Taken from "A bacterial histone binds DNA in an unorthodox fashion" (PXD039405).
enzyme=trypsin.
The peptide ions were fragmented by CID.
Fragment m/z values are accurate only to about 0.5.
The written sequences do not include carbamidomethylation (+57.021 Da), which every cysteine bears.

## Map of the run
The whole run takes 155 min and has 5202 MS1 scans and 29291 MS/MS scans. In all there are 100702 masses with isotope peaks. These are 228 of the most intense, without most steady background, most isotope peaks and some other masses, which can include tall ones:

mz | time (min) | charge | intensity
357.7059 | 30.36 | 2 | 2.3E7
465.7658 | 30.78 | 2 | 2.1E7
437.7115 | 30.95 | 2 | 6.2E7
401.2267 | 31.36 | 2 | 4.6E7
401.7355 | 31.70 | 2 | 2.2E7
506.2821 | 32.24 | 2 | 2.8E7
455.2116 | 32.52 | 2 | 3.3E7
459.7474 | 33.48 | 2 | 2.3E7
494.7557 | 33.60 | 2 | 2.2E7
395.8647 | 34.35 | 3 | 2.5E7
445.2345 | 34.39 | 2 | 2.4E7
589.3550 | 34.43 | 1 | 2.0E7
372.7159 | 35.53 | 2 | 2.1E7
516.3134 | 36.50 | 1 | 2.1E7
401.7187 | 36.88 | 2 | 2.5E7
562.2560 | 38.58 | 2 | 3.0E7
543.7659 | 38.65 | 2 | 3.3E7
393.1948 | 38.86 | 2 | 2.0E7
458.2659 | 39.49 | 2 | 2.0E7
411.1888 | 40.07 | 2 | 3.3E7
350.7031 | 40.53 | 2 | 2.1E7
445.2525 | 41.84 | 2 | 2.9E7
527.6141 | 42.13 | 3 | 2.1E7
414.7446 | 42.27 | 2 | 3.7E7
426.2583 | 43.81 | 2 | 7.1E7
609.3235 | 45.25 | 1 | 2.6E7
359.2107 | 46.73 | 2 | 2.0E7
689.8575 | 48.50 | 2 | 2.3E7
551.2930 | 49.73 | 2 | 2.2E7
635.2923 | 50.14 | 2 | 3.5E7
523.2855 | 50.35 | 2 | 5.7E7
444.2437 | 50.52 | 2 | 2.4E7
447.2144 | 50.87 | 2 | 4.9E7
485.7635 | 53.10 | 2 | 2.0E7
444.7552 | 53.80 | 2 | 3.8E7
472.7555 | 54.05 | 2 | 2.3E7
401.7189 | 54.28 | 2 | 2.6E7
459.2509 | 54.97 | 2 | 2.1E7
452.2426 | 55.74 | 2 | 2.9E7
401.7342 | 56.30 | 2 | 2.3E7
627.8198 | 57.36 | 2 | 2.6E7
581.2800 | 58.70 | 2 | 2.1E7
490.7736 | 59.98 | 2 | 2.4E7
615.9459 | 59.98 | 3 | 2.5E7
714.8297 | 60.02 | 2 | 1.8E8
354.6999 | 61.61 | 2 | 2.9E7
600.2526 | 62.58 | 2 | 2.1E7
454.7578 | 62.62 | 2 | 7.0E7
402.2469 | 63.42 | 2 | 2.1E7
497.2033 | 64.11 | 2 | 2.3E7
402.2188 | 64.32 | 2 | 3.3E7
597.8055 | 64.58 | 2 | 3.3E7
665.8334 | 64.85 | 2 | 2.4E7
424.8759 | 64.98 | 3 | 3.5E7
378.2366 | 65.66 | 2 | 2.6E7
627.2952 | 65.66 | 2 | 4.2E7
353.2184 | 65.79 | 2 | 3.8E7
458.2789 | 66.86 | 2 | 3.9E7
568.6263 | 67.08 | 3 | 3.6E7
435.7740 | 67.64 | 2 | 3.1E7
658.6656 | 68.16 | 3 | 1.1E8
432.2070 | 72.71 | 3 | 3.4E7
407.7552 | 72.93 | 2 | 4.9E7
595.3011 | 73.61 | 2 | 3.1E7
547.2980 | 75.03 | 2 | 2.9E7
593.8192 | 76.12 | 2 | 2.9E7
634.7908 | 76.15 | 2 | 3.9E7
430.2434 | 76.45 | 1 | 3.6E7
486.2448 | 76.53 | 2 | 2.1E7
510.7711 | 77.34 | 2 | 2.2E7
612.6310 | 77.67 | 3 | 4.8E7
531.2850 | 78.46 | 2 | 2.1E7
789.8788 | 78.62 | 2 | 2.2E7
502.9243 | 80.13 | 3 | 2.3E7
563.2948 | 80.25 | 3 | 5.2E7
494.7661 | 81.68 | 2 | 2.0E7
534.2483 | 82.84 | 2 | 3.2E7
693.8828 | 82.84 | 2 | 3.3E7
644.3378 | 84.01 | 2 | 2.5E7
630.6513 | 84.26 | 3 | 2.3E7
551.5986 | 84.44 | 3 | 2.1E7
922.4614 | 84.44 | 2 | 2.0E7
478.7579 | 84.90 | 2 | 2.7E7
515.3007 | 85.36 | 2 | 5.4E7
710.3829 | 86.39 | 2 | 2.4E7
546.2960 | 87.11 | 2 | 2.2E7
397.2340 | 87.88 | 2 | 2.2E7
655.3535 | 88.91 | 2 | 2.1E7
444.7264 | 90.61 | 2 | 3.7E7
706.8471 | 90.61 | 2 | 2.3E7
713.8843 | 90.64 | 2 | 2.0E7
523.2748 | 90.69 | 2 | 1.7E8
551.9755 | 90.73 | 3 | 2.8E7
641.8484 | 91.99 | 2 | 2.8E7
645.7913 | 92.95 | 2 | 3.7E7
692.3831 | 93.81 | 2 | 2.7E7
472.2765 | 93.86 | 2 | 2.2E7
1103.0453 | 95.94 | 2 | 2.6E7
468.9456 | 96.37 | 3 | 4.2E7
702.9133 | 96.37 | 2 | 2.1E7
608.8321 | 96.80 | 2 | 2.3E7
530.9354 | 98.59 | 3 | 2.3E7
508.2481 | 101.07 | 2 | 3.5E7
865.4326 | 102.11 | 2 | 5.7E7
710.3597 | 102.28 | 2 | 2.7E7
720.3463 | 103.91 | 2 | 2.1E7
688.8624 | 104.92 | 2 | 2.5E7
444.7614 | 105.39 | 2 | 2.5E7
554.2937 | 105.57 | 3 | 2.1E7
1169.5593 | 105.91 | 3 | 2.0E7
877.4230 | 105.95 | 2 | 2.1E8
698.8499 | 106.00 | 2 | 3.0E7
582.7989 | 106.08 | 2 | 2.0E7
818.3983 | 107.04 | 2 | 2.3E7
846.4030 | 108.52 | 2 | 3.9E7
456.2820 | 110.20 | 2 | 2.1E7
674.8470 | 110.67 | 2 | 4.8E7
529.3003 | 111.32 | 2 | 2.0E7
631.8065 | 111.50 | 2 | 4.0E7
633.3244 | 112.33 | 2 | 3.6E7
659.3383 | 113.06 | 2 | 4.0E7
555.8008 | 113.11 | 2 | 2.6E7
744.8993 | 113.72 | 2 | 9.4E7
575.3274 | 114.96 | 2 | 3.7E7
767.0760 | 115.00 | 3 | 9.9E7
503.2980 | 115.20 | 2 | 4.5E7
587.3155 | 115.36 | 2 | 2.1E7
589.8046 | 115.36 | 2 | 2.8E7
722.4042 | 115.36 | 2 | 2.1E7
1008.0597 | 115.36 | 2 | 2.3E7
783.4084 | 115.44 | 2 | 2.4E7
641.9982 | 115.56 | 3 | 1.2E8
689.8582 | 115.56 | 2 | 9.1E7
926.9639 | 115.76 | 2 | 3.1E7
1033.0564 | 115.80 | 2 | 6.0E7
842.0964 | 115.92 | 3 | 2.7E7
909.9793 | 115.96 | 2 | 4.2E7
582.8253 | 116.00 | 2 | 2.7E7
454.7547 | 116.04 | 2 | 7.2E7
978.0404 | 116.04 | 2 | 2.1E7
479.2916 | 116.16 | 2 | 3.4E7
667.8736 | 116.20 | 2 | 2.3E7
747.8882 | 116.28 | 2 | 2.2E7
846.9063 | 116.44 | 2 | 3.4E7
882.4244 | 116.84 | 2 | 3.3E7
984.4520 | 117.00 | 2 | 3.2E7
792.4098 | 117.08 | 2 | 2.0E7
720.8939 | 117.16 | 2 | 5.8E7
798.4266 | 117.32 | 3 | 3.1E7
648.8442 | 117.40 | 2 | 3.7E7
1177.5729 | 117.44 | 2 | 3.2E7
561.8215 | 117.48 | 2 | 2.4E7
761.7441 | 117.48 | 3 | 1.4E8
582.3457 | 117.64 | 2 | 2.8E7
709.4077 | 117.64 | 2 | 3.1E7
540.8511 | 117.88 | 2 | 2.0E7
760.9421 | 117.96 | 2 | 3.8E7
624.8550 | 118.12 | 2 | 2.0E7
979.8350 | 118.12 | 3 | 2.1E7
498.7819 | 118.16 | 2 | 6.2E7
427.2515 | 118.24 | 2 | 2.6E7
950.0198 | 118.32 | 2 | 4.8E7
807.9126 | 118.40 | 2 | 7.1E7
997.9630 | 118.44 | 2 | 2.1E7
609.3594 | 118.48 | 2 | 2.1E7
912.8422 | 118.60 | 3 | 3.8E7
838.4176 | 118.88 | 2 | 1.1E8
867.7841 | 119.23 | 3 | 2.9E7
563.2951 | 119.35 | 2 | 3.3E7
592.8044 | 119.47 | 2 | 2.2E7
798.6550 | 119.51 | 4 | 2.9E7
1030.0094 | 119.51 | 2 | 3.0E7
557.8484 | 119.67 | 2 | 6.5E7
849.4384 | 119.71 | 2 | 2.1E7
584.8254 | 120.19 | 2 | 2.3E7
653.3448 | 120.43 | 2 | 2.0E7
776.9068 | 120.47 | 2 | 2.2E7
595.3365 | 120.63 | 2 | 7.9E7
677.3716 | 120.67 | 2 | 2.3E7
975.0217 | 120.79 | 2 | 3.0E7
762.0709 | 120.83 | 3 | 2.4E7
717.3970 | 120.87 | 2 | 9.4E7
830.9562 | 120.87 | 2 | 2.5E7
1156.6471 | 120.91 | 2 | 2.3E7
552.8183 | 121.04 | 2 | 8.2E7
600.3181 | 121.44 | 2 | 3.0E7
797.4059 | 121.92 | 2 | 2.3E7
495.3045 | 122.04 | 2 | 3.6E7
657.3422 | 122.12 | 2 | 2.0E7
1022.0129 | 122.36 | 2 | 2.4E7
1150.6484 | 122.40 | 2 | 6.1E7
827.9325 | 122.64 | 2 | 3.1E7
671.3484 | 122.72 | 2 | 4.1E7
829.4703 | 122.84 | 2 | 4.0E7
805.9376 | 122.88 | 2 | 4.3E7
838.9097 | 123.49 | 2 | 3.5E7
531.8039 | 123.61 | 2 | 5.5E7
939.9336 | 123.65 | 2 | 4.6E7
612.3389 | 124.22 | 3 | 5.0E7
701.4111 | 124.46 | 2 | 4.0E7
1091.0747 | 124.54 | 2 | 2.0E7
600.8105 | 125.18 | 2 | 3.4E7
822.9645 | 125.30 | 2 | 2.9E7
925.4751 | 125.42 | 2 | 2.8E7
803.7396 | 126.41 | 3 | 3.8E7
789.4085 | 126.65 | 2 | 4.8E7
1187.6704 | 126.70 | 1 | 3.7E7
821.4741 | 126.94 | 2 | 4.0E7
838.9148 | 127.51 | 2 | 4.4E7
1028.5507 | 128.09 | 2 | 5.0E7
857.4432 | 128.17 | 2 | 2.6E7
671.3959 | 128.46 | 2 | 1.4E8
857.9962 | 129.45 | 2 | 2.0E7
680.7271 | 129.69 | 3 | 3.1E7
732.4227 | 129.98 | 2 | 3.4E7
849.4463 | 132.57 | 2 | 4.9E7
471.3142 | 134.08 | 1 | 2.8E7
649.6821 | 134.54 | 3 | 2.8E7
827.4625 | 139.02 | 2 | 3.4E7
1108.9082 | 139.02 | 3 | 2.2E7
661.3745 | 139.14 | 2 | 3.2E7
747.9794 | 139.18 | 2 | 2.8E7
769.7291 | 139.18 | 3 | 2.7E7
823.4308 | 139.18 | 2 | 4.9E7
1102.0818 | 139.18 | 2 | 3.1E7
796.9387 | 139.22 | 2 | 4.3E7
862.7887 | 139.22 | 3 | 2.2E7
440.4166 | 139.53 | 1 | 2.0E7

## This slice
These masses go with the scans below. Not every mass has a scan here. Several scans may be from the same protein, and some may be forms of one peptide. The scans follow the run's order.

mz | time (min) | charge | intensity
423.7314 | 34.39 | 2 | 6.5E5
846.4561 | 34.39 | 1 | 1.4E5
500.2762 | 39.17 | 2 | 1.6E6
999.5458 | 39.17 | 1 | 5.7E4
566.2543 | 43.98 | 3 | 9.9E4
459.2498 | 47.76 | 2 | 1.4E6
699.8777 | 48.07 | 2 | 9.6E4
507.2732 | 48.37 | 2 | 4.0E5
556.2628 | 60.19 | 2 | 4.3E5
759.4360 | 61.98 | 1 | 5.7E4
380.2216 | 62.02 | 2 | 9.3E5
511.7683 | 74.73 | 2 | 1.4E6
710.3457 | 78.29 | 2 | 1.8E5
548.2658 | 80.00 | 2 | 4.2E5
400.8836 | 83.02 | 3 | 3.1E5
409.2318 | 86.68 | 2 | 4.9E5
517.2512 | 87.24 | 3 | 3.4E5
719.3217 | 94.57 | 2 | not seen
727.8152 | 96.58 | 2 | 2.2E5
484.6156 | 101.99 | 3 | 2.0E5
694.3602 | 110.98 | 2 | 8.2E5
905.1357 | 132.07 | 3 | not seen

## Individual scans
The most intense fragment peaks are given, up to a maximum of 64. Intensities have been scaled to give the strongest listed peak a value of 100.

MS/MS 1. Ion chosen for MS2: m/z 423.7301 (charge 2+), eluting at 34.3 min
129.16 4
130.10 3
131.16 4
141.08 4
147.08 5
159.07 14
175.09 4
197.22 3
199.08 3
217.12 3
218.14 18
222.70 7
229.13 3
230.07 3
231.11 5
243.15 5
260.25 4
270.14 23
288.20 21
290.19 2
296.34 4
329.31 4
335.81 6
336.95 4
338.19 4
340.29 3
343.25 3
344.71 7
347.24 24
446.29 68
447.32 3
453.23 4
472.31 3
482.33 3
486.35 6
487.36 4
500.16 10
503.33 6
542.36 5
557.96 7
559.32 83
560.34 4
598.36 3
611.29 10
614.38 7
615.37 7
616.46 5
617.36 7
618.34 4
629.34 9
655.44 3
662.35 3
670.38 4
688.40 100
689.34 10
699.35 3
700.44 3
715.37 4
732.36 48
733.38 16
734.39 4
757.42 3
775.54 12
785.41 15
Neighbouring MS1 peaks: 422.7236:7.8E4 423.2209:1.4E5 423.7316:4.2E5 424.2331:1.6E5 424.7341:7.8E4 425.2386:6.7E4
Annotation:
ion	m/z
y1-H2O+	129.16
a2+	131.16
b2-H2O+	141.08
y1+	147.08
b2+	159.07
y2+	218.14
b3-H2O+	270.14
b3+	288.20
y3+	347.24
y4+	446.29
y4+ iso1	447.32
a5+	472.31
b5-H2O+	482.33
b5+	500.16
y5-NH3+	542.36
y5+	559.32
y5+ iso1	560.34
b6-H2O+	611.29
b6+	629.34
y6-H2O+	670.38
y6+	688.40
y6+ iso1	689.34
b7+	700.44
y7-H2O+	757.42
y7+	775.54
Candidates, best first:
1. ASEIVEAK - 99%
Source protein: DUF4340 domain-containing protein (Bd1026, Q6MP40)

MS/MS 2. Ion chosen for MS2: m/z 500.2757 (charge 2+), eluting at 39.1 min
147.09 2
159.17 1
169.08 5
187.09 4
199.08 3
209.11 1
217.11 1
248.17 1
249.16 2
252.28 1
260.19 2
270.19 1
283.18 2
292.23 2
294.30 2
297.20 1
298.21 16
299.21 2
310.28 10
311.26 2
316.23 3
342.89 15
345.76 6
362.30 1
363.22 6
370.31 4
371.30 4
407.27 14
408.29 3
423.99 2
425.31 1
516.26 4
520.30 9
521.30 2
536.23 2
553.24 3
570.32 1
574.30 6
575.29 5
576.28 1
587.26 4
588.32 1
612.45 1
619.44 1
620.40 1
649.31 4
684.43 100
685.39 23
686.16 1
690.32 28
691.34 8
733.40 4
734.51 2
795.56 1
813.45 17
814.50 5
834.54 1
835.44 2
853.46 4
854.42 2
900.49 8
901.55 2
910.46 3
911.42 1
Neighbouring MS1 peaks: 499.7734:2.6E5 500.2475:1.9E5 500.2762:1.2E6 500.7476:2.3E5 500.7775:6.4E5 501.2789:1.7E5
Annotation:
ion	m/z
b2-H2O+	169.08
b2+	187.09
y2+	260.19
y5++	294.30
b3-H2O+	298.21
b3+	316.23
y6++	342.89
y3-H2O+	370.31
y7++	407.27
y4+	516.26
y5+	587.26
y5+ iso1	588.32
y6+	684.43
y6+ iso1	685.39
y7+	813.45
y7+ iso1	814.50
b8+	853.46
b8+ iso1	854.42
y8+	900.49
y8+ iso1	901.55
Candidates, best first:
1. VSEPAQQLK - 99%
Source protein: DUF4340 domain-containing protein (Bd1026, Q6MP40)

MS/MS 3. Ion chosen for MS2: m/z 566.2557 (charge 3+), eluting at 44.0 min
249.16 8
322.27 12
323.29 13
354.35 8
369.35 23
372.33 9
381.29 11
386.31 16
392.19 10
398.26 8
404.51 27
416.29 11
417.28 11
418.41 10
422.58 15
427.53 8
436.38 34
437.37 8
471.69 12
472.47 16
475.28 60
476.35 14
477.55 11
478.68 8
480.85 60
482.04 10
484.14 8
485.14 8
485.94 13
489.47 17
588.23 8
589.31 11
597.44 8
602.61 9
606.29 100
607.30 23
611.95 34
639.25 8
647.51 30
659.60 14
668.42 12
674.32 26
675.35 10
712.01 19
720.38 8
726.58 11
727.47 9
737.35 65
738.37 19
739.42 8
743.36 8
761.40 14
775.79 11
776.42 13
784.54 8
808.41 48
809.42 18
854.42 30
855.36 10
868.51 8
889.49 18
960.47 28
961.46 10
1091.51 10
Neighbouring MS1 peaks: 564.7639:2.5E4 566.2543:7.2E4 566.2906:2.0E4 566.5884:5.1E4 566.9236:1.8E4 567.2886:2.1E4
Annotation:
ion	m/z
y6++	369.35
b7-H2O++	372.33
b7++	381.29
b4-H2O+	398.26
b4+	416.29
b8-H2O++	436.38
y4+	475.28
y4+ iso1	476.35
b9++	480.85
y5-H2O+	588.23
y5-NH3+	589.31
y5+	606.29
y5+ iso1	607.30
b11++	611.95
b12++	647.51
b6+	674.32
b6+ iso1	675.35
b13++	712.01
y6-NH3+	720.38
y6+	737.35
y6+ iso1	738.37
b7-H2O+	743.36
b7+	761.40
b14++ or y14-H2O++	775.79
y7+	808.41
y7+ iso1	809.42
b8+	889.49
b9+	960.47
b9+ iso1	961.46
b10+	1091.51
Candidates, best first:
1. KSEAEESQAMMAEQK - 99%
Source protein: DUF4340 domain-containing protein (Bd1026, Q6MP40)

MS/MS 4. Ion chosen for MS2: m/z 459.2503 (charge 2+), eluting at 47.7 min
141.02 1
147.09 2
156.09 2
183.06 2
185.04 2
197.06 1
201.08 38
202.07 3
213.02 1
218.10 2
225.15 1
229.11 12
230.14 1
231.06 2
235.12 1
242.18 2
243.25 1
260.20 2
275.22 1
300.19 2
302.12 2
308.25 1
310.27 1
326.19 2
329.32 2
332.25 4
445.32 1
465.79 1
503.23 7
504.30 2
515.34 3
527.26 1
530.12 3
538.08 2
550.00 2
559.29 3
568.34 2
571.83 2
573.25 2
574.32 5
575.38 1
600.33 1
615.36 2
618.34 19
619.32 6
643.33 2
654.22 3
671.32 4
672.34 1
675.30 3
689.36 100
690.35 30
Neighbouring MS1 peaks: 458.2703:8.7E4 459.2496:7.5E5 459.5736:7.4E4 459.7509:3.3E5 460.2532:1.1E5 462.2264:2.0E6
Annotation:
ion	m/z
y1+	147.09
a2+	201.08
b2+	229.11
b3+	300.19
y4+	503.23
y4+ iso1	504.30
b5+	530.12
y5+	618.34
y5+ iso1	619.32
b6+	643.33
y6-H2O+	671.32
y6+	689.36
y6+ iso1	690.35
Candidates, best first:
1. DIADDIKK - 99%
Source protein: Glutathione peroxidase (bsaA, Q6MQE8)

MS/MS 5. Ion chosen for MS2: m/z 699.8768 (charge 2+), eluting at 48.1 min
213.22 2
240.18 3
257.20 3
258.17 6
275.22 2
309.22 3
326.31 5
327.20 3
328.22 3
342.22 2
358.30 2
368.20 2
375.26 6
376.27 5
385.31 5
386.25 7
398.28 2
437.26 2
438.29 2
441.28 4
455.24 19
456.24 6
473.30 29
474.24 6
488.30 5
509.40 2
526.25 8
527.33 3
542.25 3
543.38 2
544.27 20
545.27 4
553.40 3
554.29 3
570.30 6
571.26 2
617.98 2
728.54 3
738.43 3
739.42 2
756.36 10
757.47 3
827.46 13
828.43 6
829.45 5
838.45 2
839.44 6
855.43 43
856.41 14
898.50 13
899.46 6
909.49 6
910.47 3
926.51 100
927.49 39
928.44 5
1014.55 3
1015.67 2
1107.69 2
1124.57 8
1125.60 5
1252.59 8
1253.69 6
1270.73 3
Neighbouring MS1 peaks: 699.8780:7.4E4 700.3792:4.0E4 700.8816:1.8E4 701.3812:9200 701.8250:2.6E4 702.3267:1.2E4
Annotation:
ion	m/z
y2-H2O+	257.20
y2-NH3+	258.17
y2+	275.22
b3-NH3+	368.20
b3+	385.31
y4-H2O+	455.24
y4+	473.30
y4+ iso1	474.24
y5-H2O+	526.25
a5+	542.25
y5+	544.27
y5+ iso1	545.27
b5-NH3+	553.40
b5+	570.30
b5+ iso1	571.26
b6-H2O+	738.43
b6+	756.36
b6+ iso1	757.47
a7+	827.46
b7-NH3+	838.45
b7+	855.43
b7+ iso1	856.41
a8+	898.50
b8-NH3+	909.49
b8-NH3+ iso1	910.47
b8+	926.51
b8+ iso1	927.49
y9+	1014.55
y9+ iso1	1015.67
b10+	1124.57
b11+	1252.59
b11+ iso1	1253.69
Candidates, best first:
1. RVEGQWVAPTQK - 99%
Source protein: DUF4340 domain-containing protein (Bd1026, Q6MP40)

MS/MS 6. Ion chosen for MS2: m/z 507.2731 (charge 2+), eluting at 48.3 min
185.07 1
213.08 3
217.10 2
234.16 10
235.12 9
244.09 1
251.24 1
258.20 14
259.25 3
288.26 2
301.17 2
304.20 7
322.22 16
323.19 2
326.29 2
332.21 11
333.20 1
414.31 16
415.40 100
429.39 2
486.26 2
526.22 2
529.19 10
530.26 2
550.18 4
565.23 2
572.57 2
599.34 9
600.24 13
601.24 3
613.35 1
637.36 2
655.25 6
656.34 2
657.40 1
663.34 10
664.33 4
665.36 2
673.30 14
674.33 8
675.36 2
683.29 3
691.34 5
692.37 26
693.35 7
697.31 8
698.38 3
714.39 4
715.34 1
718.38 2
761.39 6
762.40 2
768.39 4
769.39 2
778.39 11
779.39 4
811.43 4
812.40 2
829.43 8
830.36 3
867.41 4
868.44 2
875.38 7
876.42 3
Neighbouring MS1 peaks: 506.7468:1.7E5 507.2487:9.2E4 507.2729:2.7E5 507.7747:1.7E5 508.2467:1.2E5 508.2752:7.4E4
Annotation:
ion	m/z
y4+ or b3+	414.31
y5+ or b4+	600.24
b5+	697.31
b5+ iso1	698.38
b6+	768.39
b6+ iso1	769.39
a7+	811.43
Candidates, best first:
1. LHYWPAAR - 25%
2. HPNLLEYK - 15%
More than one sequence is compatible with the scan.
Source protein: a variant or close relative of CUB domain-containing protein (Bd1137, Q6MNU6), if the peptide is right

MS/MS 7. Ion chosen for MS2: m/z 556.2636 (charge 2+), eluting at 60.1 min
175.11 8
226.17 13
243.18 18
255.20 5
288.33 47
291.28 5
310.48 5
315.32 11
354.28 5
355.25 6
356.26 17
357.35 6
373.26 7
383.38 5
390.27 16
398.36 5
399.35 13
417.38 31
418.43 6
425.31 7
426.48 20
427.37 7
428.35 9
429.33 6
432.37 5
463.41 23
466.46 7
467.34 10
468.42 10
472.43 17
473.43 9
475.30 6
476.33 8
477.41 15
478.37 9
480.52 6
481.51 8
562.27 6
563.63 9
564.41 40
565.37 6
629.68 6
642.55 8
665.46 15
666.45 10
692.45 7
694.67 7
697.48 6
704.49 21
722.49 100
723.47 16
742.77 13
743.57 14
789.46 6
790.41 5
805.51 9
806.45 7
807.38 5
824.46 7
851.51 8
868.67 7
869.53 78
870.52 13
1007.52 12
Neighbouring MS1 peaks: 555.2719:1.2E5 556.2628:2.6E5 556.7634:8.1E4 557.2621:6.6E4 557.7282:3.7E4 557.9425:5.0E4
Annotation:
ion	m/z
y1+	175.11
b2-NH3+	226.17
b2+	243.18
y2+	288.33
b3-NH3+	373.26
b3+	390.27
y3-H2O+	399.35
y3+	417.38
y3+ iso1	418.43
y7-H2O++	426.48
y4+	564.41
y4+ iso1	565.37
y5+	665.46
y6-H2O+	704.49
y6+	722.49
y6+ iso1	723.47
b7+	824.46
y7-H2O+	851.51
y7+	869.53
y7+ iso1	870.52
Candidates, best first:
1. NQM[+15.9949]GTFEIR - 99%
Source protein: DUF4340 domain-containing protein (Bd1026, Q6MP40)

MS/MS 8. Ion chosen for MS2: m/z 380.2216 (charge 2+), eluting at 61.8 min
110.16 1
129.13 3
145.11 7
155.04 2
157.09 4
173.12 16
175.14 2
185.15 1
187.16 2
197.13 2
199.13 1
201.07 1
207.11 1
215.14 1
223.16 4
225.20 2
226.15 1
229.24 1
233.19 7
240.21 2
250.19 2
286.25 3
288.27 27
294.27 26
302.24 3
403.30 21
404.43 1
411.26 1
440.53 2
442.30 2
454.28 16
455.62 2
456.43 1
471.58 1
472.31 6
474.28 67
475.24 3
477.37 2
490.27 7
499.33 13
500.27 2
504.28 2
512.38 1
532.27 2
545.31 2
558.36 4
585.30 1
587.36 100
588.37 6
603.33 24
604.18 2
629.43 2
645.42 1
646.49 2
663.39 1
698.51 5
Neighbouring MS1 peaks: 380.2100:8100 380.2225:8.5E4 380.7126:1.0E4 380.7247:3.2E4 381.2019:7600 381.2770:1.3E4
Annotation:
ion	m/z
a2+	145.11
y1-H2O+	157.09
b2+	173.12
y1+	175.14
b3+	286.25
y2+	288.27
y5++	294.27
y3+	403.30
y3+ iso1	404.43
b5-H2O+	454.28
b5+	472.31
y4+	474.28
y4+ iso1	475.24
y5+	587.36
y5+ iso1	588.37
Candidates, best first:
1. ATLADLR - 98%
Source protein: DUF4340 domain-containing protein (Bd1026, Q6MP40)

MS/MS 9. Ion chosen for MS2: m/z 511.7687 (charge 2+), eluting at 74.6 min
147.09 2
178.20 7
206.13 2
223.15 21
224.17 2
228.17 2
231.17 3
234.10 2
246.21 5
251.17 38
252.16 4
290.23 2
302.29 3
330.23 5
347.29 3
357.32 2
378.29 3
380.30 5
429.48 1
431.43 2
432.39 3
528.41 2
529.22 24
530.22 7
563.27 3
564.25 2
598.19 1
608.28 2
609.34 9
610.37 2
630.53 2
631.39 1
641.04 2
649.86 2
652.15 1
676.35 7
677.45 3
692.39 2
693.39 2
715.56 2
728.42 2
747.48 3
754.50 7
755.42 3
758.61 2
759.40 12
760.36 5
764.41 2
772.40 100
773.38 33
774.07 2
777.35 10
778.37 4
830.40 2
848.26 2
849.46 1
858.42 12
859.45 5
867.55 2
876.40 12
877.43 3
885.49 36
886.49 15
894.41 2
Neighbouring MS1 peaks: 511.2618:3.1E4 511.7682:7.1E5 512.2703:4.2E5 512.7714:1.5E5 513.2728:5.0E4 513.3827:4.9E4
Annotation:
ion	m/z
a2+	223.15
y2+	246.21
b2+	251.17
y3-NH3+	330.23
y3+	347.29
b4+	529.22
b4+ iso1	530.22
y5+	609.34
y5+ iso1	610.37
b5+	676.35
b5+ iso1	677.45
b6-H2O+	759.40
b6-H2O+ iso1	760.36
y6+	772.40
y6+ iso1	773.38
b6+	777.35
b6+ iso1	778.37
b7-H2O+	858.42
b7-H2O+ iso1	859.45
b7+	876.40
b7+ iso1	877.43
y7+	885.49
y7+ iso1	886.49
Candidates, best first:
1. HLYDFTVK - 99%
Source protein: Glutathione peroxidase (bsaA, Q6MQE8)

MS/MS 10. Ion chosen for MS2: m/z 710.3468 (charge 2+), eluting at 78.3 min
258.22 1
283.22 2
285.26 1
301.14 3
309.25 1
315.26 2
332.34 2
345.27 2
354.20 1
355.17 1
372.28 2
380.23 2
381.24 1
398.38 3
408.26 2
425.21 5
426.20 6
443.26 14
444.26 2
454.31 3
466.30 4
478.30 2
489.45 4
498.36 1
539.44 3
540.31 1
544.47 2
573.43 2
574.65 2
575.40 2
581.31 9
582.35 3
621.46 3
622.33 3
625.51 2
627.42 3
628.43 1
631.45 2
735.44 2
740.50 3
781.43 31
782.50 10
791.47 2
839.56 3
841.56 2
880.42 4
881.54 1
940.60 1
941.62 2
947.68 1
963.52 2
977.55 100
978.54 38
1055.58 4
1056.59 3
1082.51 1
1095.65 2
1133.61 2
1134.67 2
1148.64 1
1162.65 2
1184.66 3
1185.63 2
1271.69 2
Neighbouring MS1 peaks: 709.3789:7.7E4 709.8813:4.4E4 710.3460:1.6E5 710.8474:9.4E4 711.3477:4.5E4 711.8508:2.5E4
Annotation:
ion	m/z
b5-H2O+	425.21
b5-NH3+	426.20
b5+	443.26
b5+ iso1	444.26
y3+	466.30
y8++	489.45
y4+	581.31
y4+ iso1	582.35
b7-H2O+	621.46
b7-NH3+	622.33
y6+	781.43
y6+ iso1	782.50
b9+	839.56
y7+	880.42
y7+ iso1	881.54
y8+	977.55
y8+ iso1	978.54
b11+	1082.51
y10+	1162.65
Candidates, best first:
1. AAN[+0.9840]GQPVSLDQYR - 95%
Source protein: Glutathione peroxidase (bsaA, Q6MQE8)

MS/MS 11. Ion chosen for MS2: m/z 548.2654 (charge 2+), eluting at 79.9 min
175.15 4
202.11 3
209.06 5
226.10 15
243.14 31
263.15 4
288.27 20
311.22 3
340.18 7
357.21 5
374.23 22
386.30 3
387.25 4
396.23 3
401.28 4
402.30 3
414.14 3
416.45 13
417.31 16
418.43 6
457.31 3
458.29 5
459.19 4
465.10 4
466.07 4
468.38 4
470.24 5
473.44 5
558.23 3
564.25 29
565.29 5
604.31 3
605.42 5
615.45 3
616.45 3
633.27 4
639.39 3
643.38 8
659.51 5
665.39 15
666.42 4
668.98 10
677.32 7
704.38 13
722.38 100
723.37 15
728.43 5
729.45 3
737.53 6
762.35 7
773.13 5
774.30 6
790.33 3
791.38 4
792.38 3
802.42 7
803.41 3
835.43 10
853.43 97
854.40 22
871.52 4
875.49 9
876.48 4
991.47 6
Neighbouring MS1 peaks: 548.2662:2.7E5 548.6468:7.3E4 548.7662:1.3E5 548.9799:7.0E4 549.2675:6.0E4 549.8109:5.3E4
Against scan 7, the neutral mass is about 16.00 Da lighter. Shared peaks include that scan's b2+, y1+, y2+, y3+, y4+, y5+ and y6+. Shifted by that mass: scan 7's b3+ to 374.23, y7+ to 853.43.
Annotation:
ion	m/z
y1+	175.15
b2-NH3+	226.10
b2+	243.14
y2+	288.27
b3-NH3+	357.21
b3+	374.23
b4-NH3+	414.14
y3+	417.31
y3+ iso1	418.43
y4+	564.25
y4+ iso1	565.29
y5+	665.39
y5+ iso1	666.42
y6-H2O+	704.38
y6+	722.38
y6+ iso1	723.37
b7-H2O+	790.33
b7-NH3+	791.38
y7-H2O+	835.43
y7+	853.43
y7+ iso1	854.40
Candidates, best first:
1. NQMGTFEIR - 99%
Source protein: DUF4340 domain-containing protein (Bd1026, Q6MP40)

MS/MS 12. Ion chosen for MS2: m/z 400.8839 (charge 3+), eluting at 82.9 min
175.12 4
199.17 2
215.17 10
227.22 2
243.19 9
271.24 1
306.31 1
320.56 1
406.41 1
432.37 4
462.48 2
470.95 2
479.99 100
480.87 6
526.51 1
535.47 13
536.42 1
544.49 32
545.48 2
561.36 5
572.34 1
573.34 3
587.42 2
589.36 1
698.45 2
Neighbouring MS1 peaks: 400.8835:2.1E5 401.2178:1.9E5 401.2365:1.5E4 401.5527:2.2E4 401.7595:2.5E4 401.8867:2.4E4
Annotation:
ion	m/z
y1+	175.12
a2+	215.17
b2+	243.19
y4+	432.37
y8++	479.99
y9-H2O++	535.47
y9++	544.49
y5+	561.36
y6+	698.45
Candidates, best first:
1. LEFLHEGLSR - 99%
Source protein: Phosphoribosylformylglycinamidine synthase subunit PurL (purL, Q6MIZ0)

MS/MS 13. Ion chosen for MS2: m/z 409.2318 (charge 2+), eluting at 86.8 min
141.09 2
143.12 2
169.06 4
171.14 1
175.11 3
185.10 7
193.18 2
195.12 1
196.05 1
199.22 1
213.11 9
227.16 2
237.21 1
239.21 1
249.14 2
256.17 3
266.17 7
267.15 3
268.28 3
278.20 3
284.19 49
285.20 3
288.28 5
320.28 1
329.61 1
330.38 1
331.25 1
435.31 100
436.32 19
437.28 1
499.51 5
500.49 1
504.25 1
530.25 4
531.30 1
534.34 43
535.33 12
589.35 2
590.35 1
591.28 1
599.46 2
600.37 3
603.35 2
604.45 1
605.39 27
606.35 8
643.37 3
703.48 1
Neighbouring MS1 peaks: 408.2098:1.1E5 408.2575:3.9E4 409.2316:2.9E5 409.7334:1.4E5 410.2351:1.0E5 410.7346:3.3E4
Annotation: nothing assigned
Candidates, best first: unassigned

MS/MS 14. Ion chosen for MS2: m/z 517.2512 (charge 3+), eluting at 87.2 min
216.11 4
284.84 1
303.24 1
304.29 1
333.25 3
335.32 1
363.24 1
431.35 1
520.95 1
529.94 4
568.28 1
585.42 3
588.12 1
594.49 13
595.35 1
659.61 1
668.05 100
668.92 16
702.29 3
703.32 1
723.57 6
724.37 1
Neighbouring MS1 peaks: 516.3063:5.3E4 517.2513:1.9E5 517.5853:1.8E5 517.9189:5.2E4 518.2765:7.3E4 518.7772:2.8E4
Annotation:
ion	m/z
b2+	216.11
y8++	529.94
y9-H2O++	585.42
y9++	594.49
y10++	668.05
Candidates, best first:
1. SQFEELFTHQQR - 99%
Source protein: Phosphoribosylformylglycinamidine synthase subunit PurL (purL, Q6MIZ0)

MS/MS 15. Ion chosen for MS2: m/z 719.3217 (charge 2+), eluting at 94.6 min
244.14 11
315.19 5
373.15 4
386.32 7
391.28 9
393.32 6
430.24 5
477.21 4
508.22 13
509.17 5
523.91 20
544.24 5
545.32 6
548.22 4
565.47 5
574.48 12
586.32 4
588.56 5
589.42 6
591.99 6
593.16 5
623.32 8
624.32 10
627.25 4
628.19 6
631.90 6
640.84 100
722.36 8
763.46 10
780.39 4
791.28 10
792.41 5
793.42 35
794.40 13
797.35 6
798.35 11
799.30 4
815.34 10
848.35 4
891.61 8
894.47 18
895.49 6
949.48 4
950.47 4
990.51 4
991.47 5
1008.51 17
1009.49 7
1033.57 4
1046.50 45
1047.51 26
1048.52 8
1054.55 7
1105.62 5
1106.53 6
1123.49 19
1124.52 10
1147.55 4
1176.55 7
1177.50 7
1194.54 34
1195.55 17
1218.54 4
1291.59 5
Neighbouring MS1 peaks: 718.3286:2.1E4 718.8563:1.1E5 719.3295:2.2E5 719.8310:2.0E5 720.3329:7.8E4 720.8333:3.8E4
Annotation:
ion	m/z
b2+	244.14
b3+	315.19
y3+	393.32
b4+	430.24
y4+	508.22
y4+ iso1	509.17
b5+	544.24
y5+	623.32
b6-H2O+	627.25
b6-NH3+	628.19
y6+	722.36
y7+	793.42
y7+ iso1	794.40
b8-H2O+	797.35
b8-NH3+	798.35
b8-NH3+ iso1	799.30
b8+	815.34
y8+	894.47
y8+ iso1	895.49
y9-H2O+	990.51
y9-NH3+	991.47
y9+	1008.51
y9+ iso1	1009.49
y10-NH3+	1106.53
y10+	1123.49
y10+ iso1	1124.52
y11-H2O+	1176.55
y11-NH3+	1177.50
y11+	1194.54
y11+ iso1	1195.55
b12+	1291.59
Candidates, best first:
1. DQADNTAVDDFVK - 90%
Source protein: DUF4340 domain-containing protein (Bd1026, Q6MP40)

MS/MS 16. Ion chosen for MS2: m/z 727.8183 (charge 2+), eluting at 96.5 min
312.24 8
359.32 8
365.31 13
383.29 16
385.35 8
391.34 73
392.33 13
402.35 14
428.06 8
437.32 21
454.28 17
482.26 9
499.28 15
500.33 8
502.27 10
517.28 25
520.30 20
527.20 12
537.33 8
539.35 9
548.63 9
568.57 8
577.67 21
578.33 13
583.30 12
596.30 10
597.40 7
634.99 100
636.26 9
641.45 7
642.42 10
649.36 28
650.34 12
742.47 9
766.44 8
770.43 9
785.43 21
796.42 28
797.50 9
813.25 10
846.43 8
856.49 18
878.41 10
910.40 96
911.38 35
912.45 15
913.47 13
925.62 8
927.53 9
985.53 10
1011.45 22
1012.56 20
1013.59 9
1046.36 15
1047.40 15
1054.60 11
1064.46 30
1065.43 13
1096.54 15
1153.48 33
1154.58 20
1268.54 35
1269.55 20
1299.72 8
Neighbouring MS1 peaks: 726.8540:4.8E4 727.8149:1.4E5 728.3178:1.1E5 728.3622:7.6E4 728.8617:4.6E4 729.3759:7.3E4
Annotation:
ion	m/z
b4+	359.32
y3+	391.34
y3+ iso1	392.33
y4-H2O+	502.27
a5+	517.28
y4+	520.30
b5-H2O+	527.20
y10++	634.99
b6-H2O+	641.45
y5+	649.36
y5+ iso1	650.34
y6+	796.42
y6+ iso1	797.50
y7+	910.40
y7+ iso1	911.38
b9-H2O+	1046.36
b9-NH3+	1047.40
b9+	1064.46
b9+ iso1	1065.43
y8+	1096.54
y9+	1153.48
y9+ iso1	1154.58
y10+	1268.54
y10+ iso1	1269.55
Candidates, best first:
1. SVDGWNM[+15.9949]EEPFK - 99%
Source protein: DUF4340 domain-containing protein (Bd1026, Q6MP40)

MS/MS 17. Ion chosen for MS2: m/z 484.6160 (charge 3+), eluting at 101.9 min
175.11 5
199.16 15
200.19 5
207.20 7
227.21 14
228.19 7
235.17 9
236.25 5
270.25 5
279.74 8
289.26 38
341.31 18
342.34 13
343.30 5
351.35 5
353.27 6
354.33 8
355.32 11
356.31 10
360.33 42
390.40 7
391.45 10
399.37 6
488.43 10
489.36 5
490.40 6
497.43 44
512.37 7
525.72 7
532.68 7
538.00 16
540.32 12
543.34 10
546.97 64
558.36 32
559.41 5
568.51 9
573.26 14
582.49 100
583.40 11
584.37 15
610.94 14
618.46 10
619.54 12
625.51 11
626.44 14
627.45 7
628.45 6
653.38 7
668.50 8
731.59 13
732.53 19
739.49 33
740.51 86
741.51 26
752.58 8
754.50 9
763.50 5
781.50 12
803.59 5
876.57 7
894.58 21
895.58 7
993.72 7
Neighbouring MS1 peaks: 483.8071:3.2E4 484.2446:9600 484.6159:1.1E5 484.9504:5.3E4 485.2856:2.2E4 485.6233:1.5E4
Annotation:
ion	m/z
y1+	175.11
y6++	279.74
y3+	289.26
y4+	360.33
b7++	391.45
b3+	399.37
b9-H2O++	488.43
b9++	497.43
b10-H2O++	538.00
y6-H2O+	540.32
b10++	546.97
y6+	558.36
y6+ iso1	559.41
b11++	582.49
b12++	610.94
b6+	668.50
b7-H2O+	763.50
b7+	781.50
b8-H2O+	876.57
b8+	894.58
b8+ iso1	895.58
b9+	993.72
Candidates, best first:
1. EIRPGDLIVVAGGR - 99%
Source protein: Phosphoribosylformylglycinamidine synthase subunit PurL (purL, Q6MIZ0)

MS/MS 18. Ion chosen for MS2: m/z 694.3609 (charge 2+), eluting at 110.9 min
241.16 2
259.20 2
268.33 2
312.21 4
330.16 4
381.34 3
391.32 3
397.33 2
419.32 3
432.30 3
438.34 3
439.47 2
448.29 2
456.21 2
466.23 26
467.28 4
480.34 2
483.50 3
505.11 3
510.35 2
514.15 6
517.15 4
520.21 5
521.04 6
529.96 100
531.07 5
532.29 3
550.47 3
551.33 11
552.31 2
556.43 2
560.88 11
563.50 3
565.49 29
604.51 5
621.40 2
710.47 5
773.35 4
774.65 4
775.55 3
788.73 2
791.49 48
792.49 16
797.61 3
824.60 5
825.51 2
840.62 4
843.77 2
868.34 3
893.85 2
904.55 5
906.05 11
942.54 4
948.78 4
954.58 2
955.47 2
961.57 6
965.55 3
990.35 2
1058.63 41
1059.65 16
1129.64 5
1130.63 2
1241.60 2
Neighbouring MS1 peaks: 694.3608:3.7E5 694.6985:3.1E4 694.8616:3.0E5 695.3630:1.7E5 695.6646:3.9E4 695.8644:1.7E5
Annotation:
ion	m/z
b2-H2O+	241.16
b2+	259.20
b3-H2O+	312.21
b3+	330.16
y3+	391.32
a5+	456.21
b5-H2O+	466.23
b5-H2O+ iso1	467.28
y4+	520.21
y10++	529.96
y11++	565.49
y5+	621.40
b7+	710.47
y7-H2O+	773.35
y7+	791.49
y7+ iso1	792.49
b9+	868.34
y8+	904.55
y9+	961.57
y10+	1058.63
y10+ iso1	1059.65
y11+	1129.64
y11+ iso1	1130.63
b12+	1241.60
Candidates, best first:
1. EEAPGLLGTEMIK - 99%
Source protein: Glutathione peroxidase (bsaA, Q6MQE8)

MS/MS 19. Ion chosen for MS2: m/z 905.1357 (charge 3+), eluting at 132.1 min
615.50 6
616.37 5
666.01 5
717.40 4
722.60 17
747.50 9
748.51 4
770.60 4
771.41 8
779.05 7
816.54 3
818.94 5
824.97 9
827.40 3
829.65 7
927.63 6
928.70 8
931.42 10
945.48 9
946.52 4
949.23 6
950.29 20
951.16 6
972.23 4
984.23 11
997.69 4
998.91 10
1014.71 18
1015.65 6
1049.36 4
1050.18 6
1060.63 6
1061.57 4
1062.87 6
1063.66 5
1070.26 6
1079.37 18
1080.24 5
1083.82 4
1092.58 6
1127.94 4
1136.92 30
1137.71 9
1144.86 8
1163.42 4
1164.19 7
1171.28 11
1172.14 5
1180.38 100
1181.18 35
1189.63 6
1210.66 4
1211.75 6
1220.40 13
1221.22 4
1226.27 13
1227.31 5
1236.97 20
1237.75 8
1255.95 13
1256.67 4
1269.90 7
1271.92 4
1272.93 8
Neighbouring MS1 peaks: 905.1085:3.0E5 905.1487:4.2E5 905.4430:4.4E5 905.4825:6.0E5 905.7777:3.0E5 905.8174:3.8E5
Annotation:
ion	m/z
y12++	666.01
y13++	722.60
y7+	771.41
y14++	779.05
y22+++	824.97
y15++	829.65
b17++	928.70
y9+	945.48
y9+ iso1	946.52
y17++	950.29
y18++	1014.71
y19++	1079.37
y10+	1092.58
y20++	1136.92
y21-H2O++	1171.28
y21++	1180.38
y22++	1236.97
Candidates, best first:
1. GLALSDEEIQTILTHFSSPEVAAER - 90%
Source protein: Phosphoribosylformylglycinamidine synthase subunit PurL (purL, Q6MIZ0)

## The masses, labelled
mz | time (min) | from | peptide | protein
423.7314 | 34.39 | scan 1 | ASEIVEAK | DUF4340 domain-containing protein (Q6MP40)
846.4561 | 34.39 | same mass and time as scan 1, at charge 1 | ASEIVEAK | DUF4340 domain-containing protein (Q6MP40)
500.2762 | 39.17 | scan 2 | VSEPAQQLK | DUF4340 domain-containing protein (Q6MP40)
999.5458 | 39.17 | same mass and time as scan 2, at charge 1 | VSEPAQQLK | DUF4340 domain-containing protein (Q6MP40)
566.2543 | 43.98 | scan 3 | KSEAEESQAMMAEQK | DUF4340 domain-containing protein (Q6MP40)
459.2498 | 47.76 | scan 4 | DIADDIKK | bsaA
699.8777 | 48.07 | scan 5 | RVEGQWVAPTQK | DUF4340 domain-containing protein (Q6MP40)
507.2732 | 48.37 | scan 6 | LHYWPAAR (only a guess) | a variant or close relative of CUB domain-containing protein (Q6MNU6), if the peptide is right
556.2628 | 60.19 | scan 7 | NQM[+15.9949]GTFEIR | DUF4340 domain-containing protein (Q6MP40)
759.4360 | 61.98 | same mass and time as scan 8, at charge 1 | ATLADLR | DUF4340 domain-containing protein (Q6MP40)
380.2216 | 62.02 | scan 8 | ATLADLR | DUF4340 domain-containing protein (Q6MP40)
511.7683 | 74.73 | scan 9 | HLYDFTVK | bsaA
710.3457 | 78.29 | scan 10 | AAN[+0.9840]GQPVSLDQYR | bsaA
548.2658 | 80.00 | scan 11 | NQMGTFEIR | DUF4340 domain-containing protein (Q6MP40)
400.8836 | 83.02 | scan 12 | LEFLHEGLSR | purL
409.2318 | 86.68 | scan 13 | unknown | -
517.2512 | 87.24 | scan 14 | SQFEELFTHQQR | purL
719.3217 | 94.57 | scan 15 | DQADNTAVDDFVK | DUF4340 domain-containing protein (Q6MP40)
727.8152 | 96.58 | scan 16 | SVDGWNM[+15.9949]EEPFK | DUF4340 domain-containing protein (Q6MP40)
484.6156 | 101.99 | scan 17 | EIRPGDLIVVAGGR | purL
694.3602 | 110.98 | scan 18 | EEAPGLLGTEMIK | bsaA
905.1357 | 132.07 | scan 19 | GLALSDEEIQTILTHFSSPEVAAER | purL

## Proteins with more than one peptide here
- Scans 1, 2, 3, 5, 7, 8, 11, 15 and 16: 8 peptides of DUF4340 domain-containing protein (Bd1026, Q6MP40). These scans cover residues 65-89, 192-212, 233-240, 275-283, 295-301 and 311-325 of its 327 residues.
- Scans 4, 9, 10 and 18: 4 peptides of Glutathione peroxidase (bsaA, Q6MQE8). These scans cover residues 29-49, 138-150 and 176-183 of its 186 residues.
- Scans 12, 14, 17 and 19: 4 peptides of Phosphoribosylformylglycinamidine synthase subunit PurL (purL, Q6MIZ0). These scans cover residues 201-225, 445-458, 609-618 and 957-968 of its 1009 residues.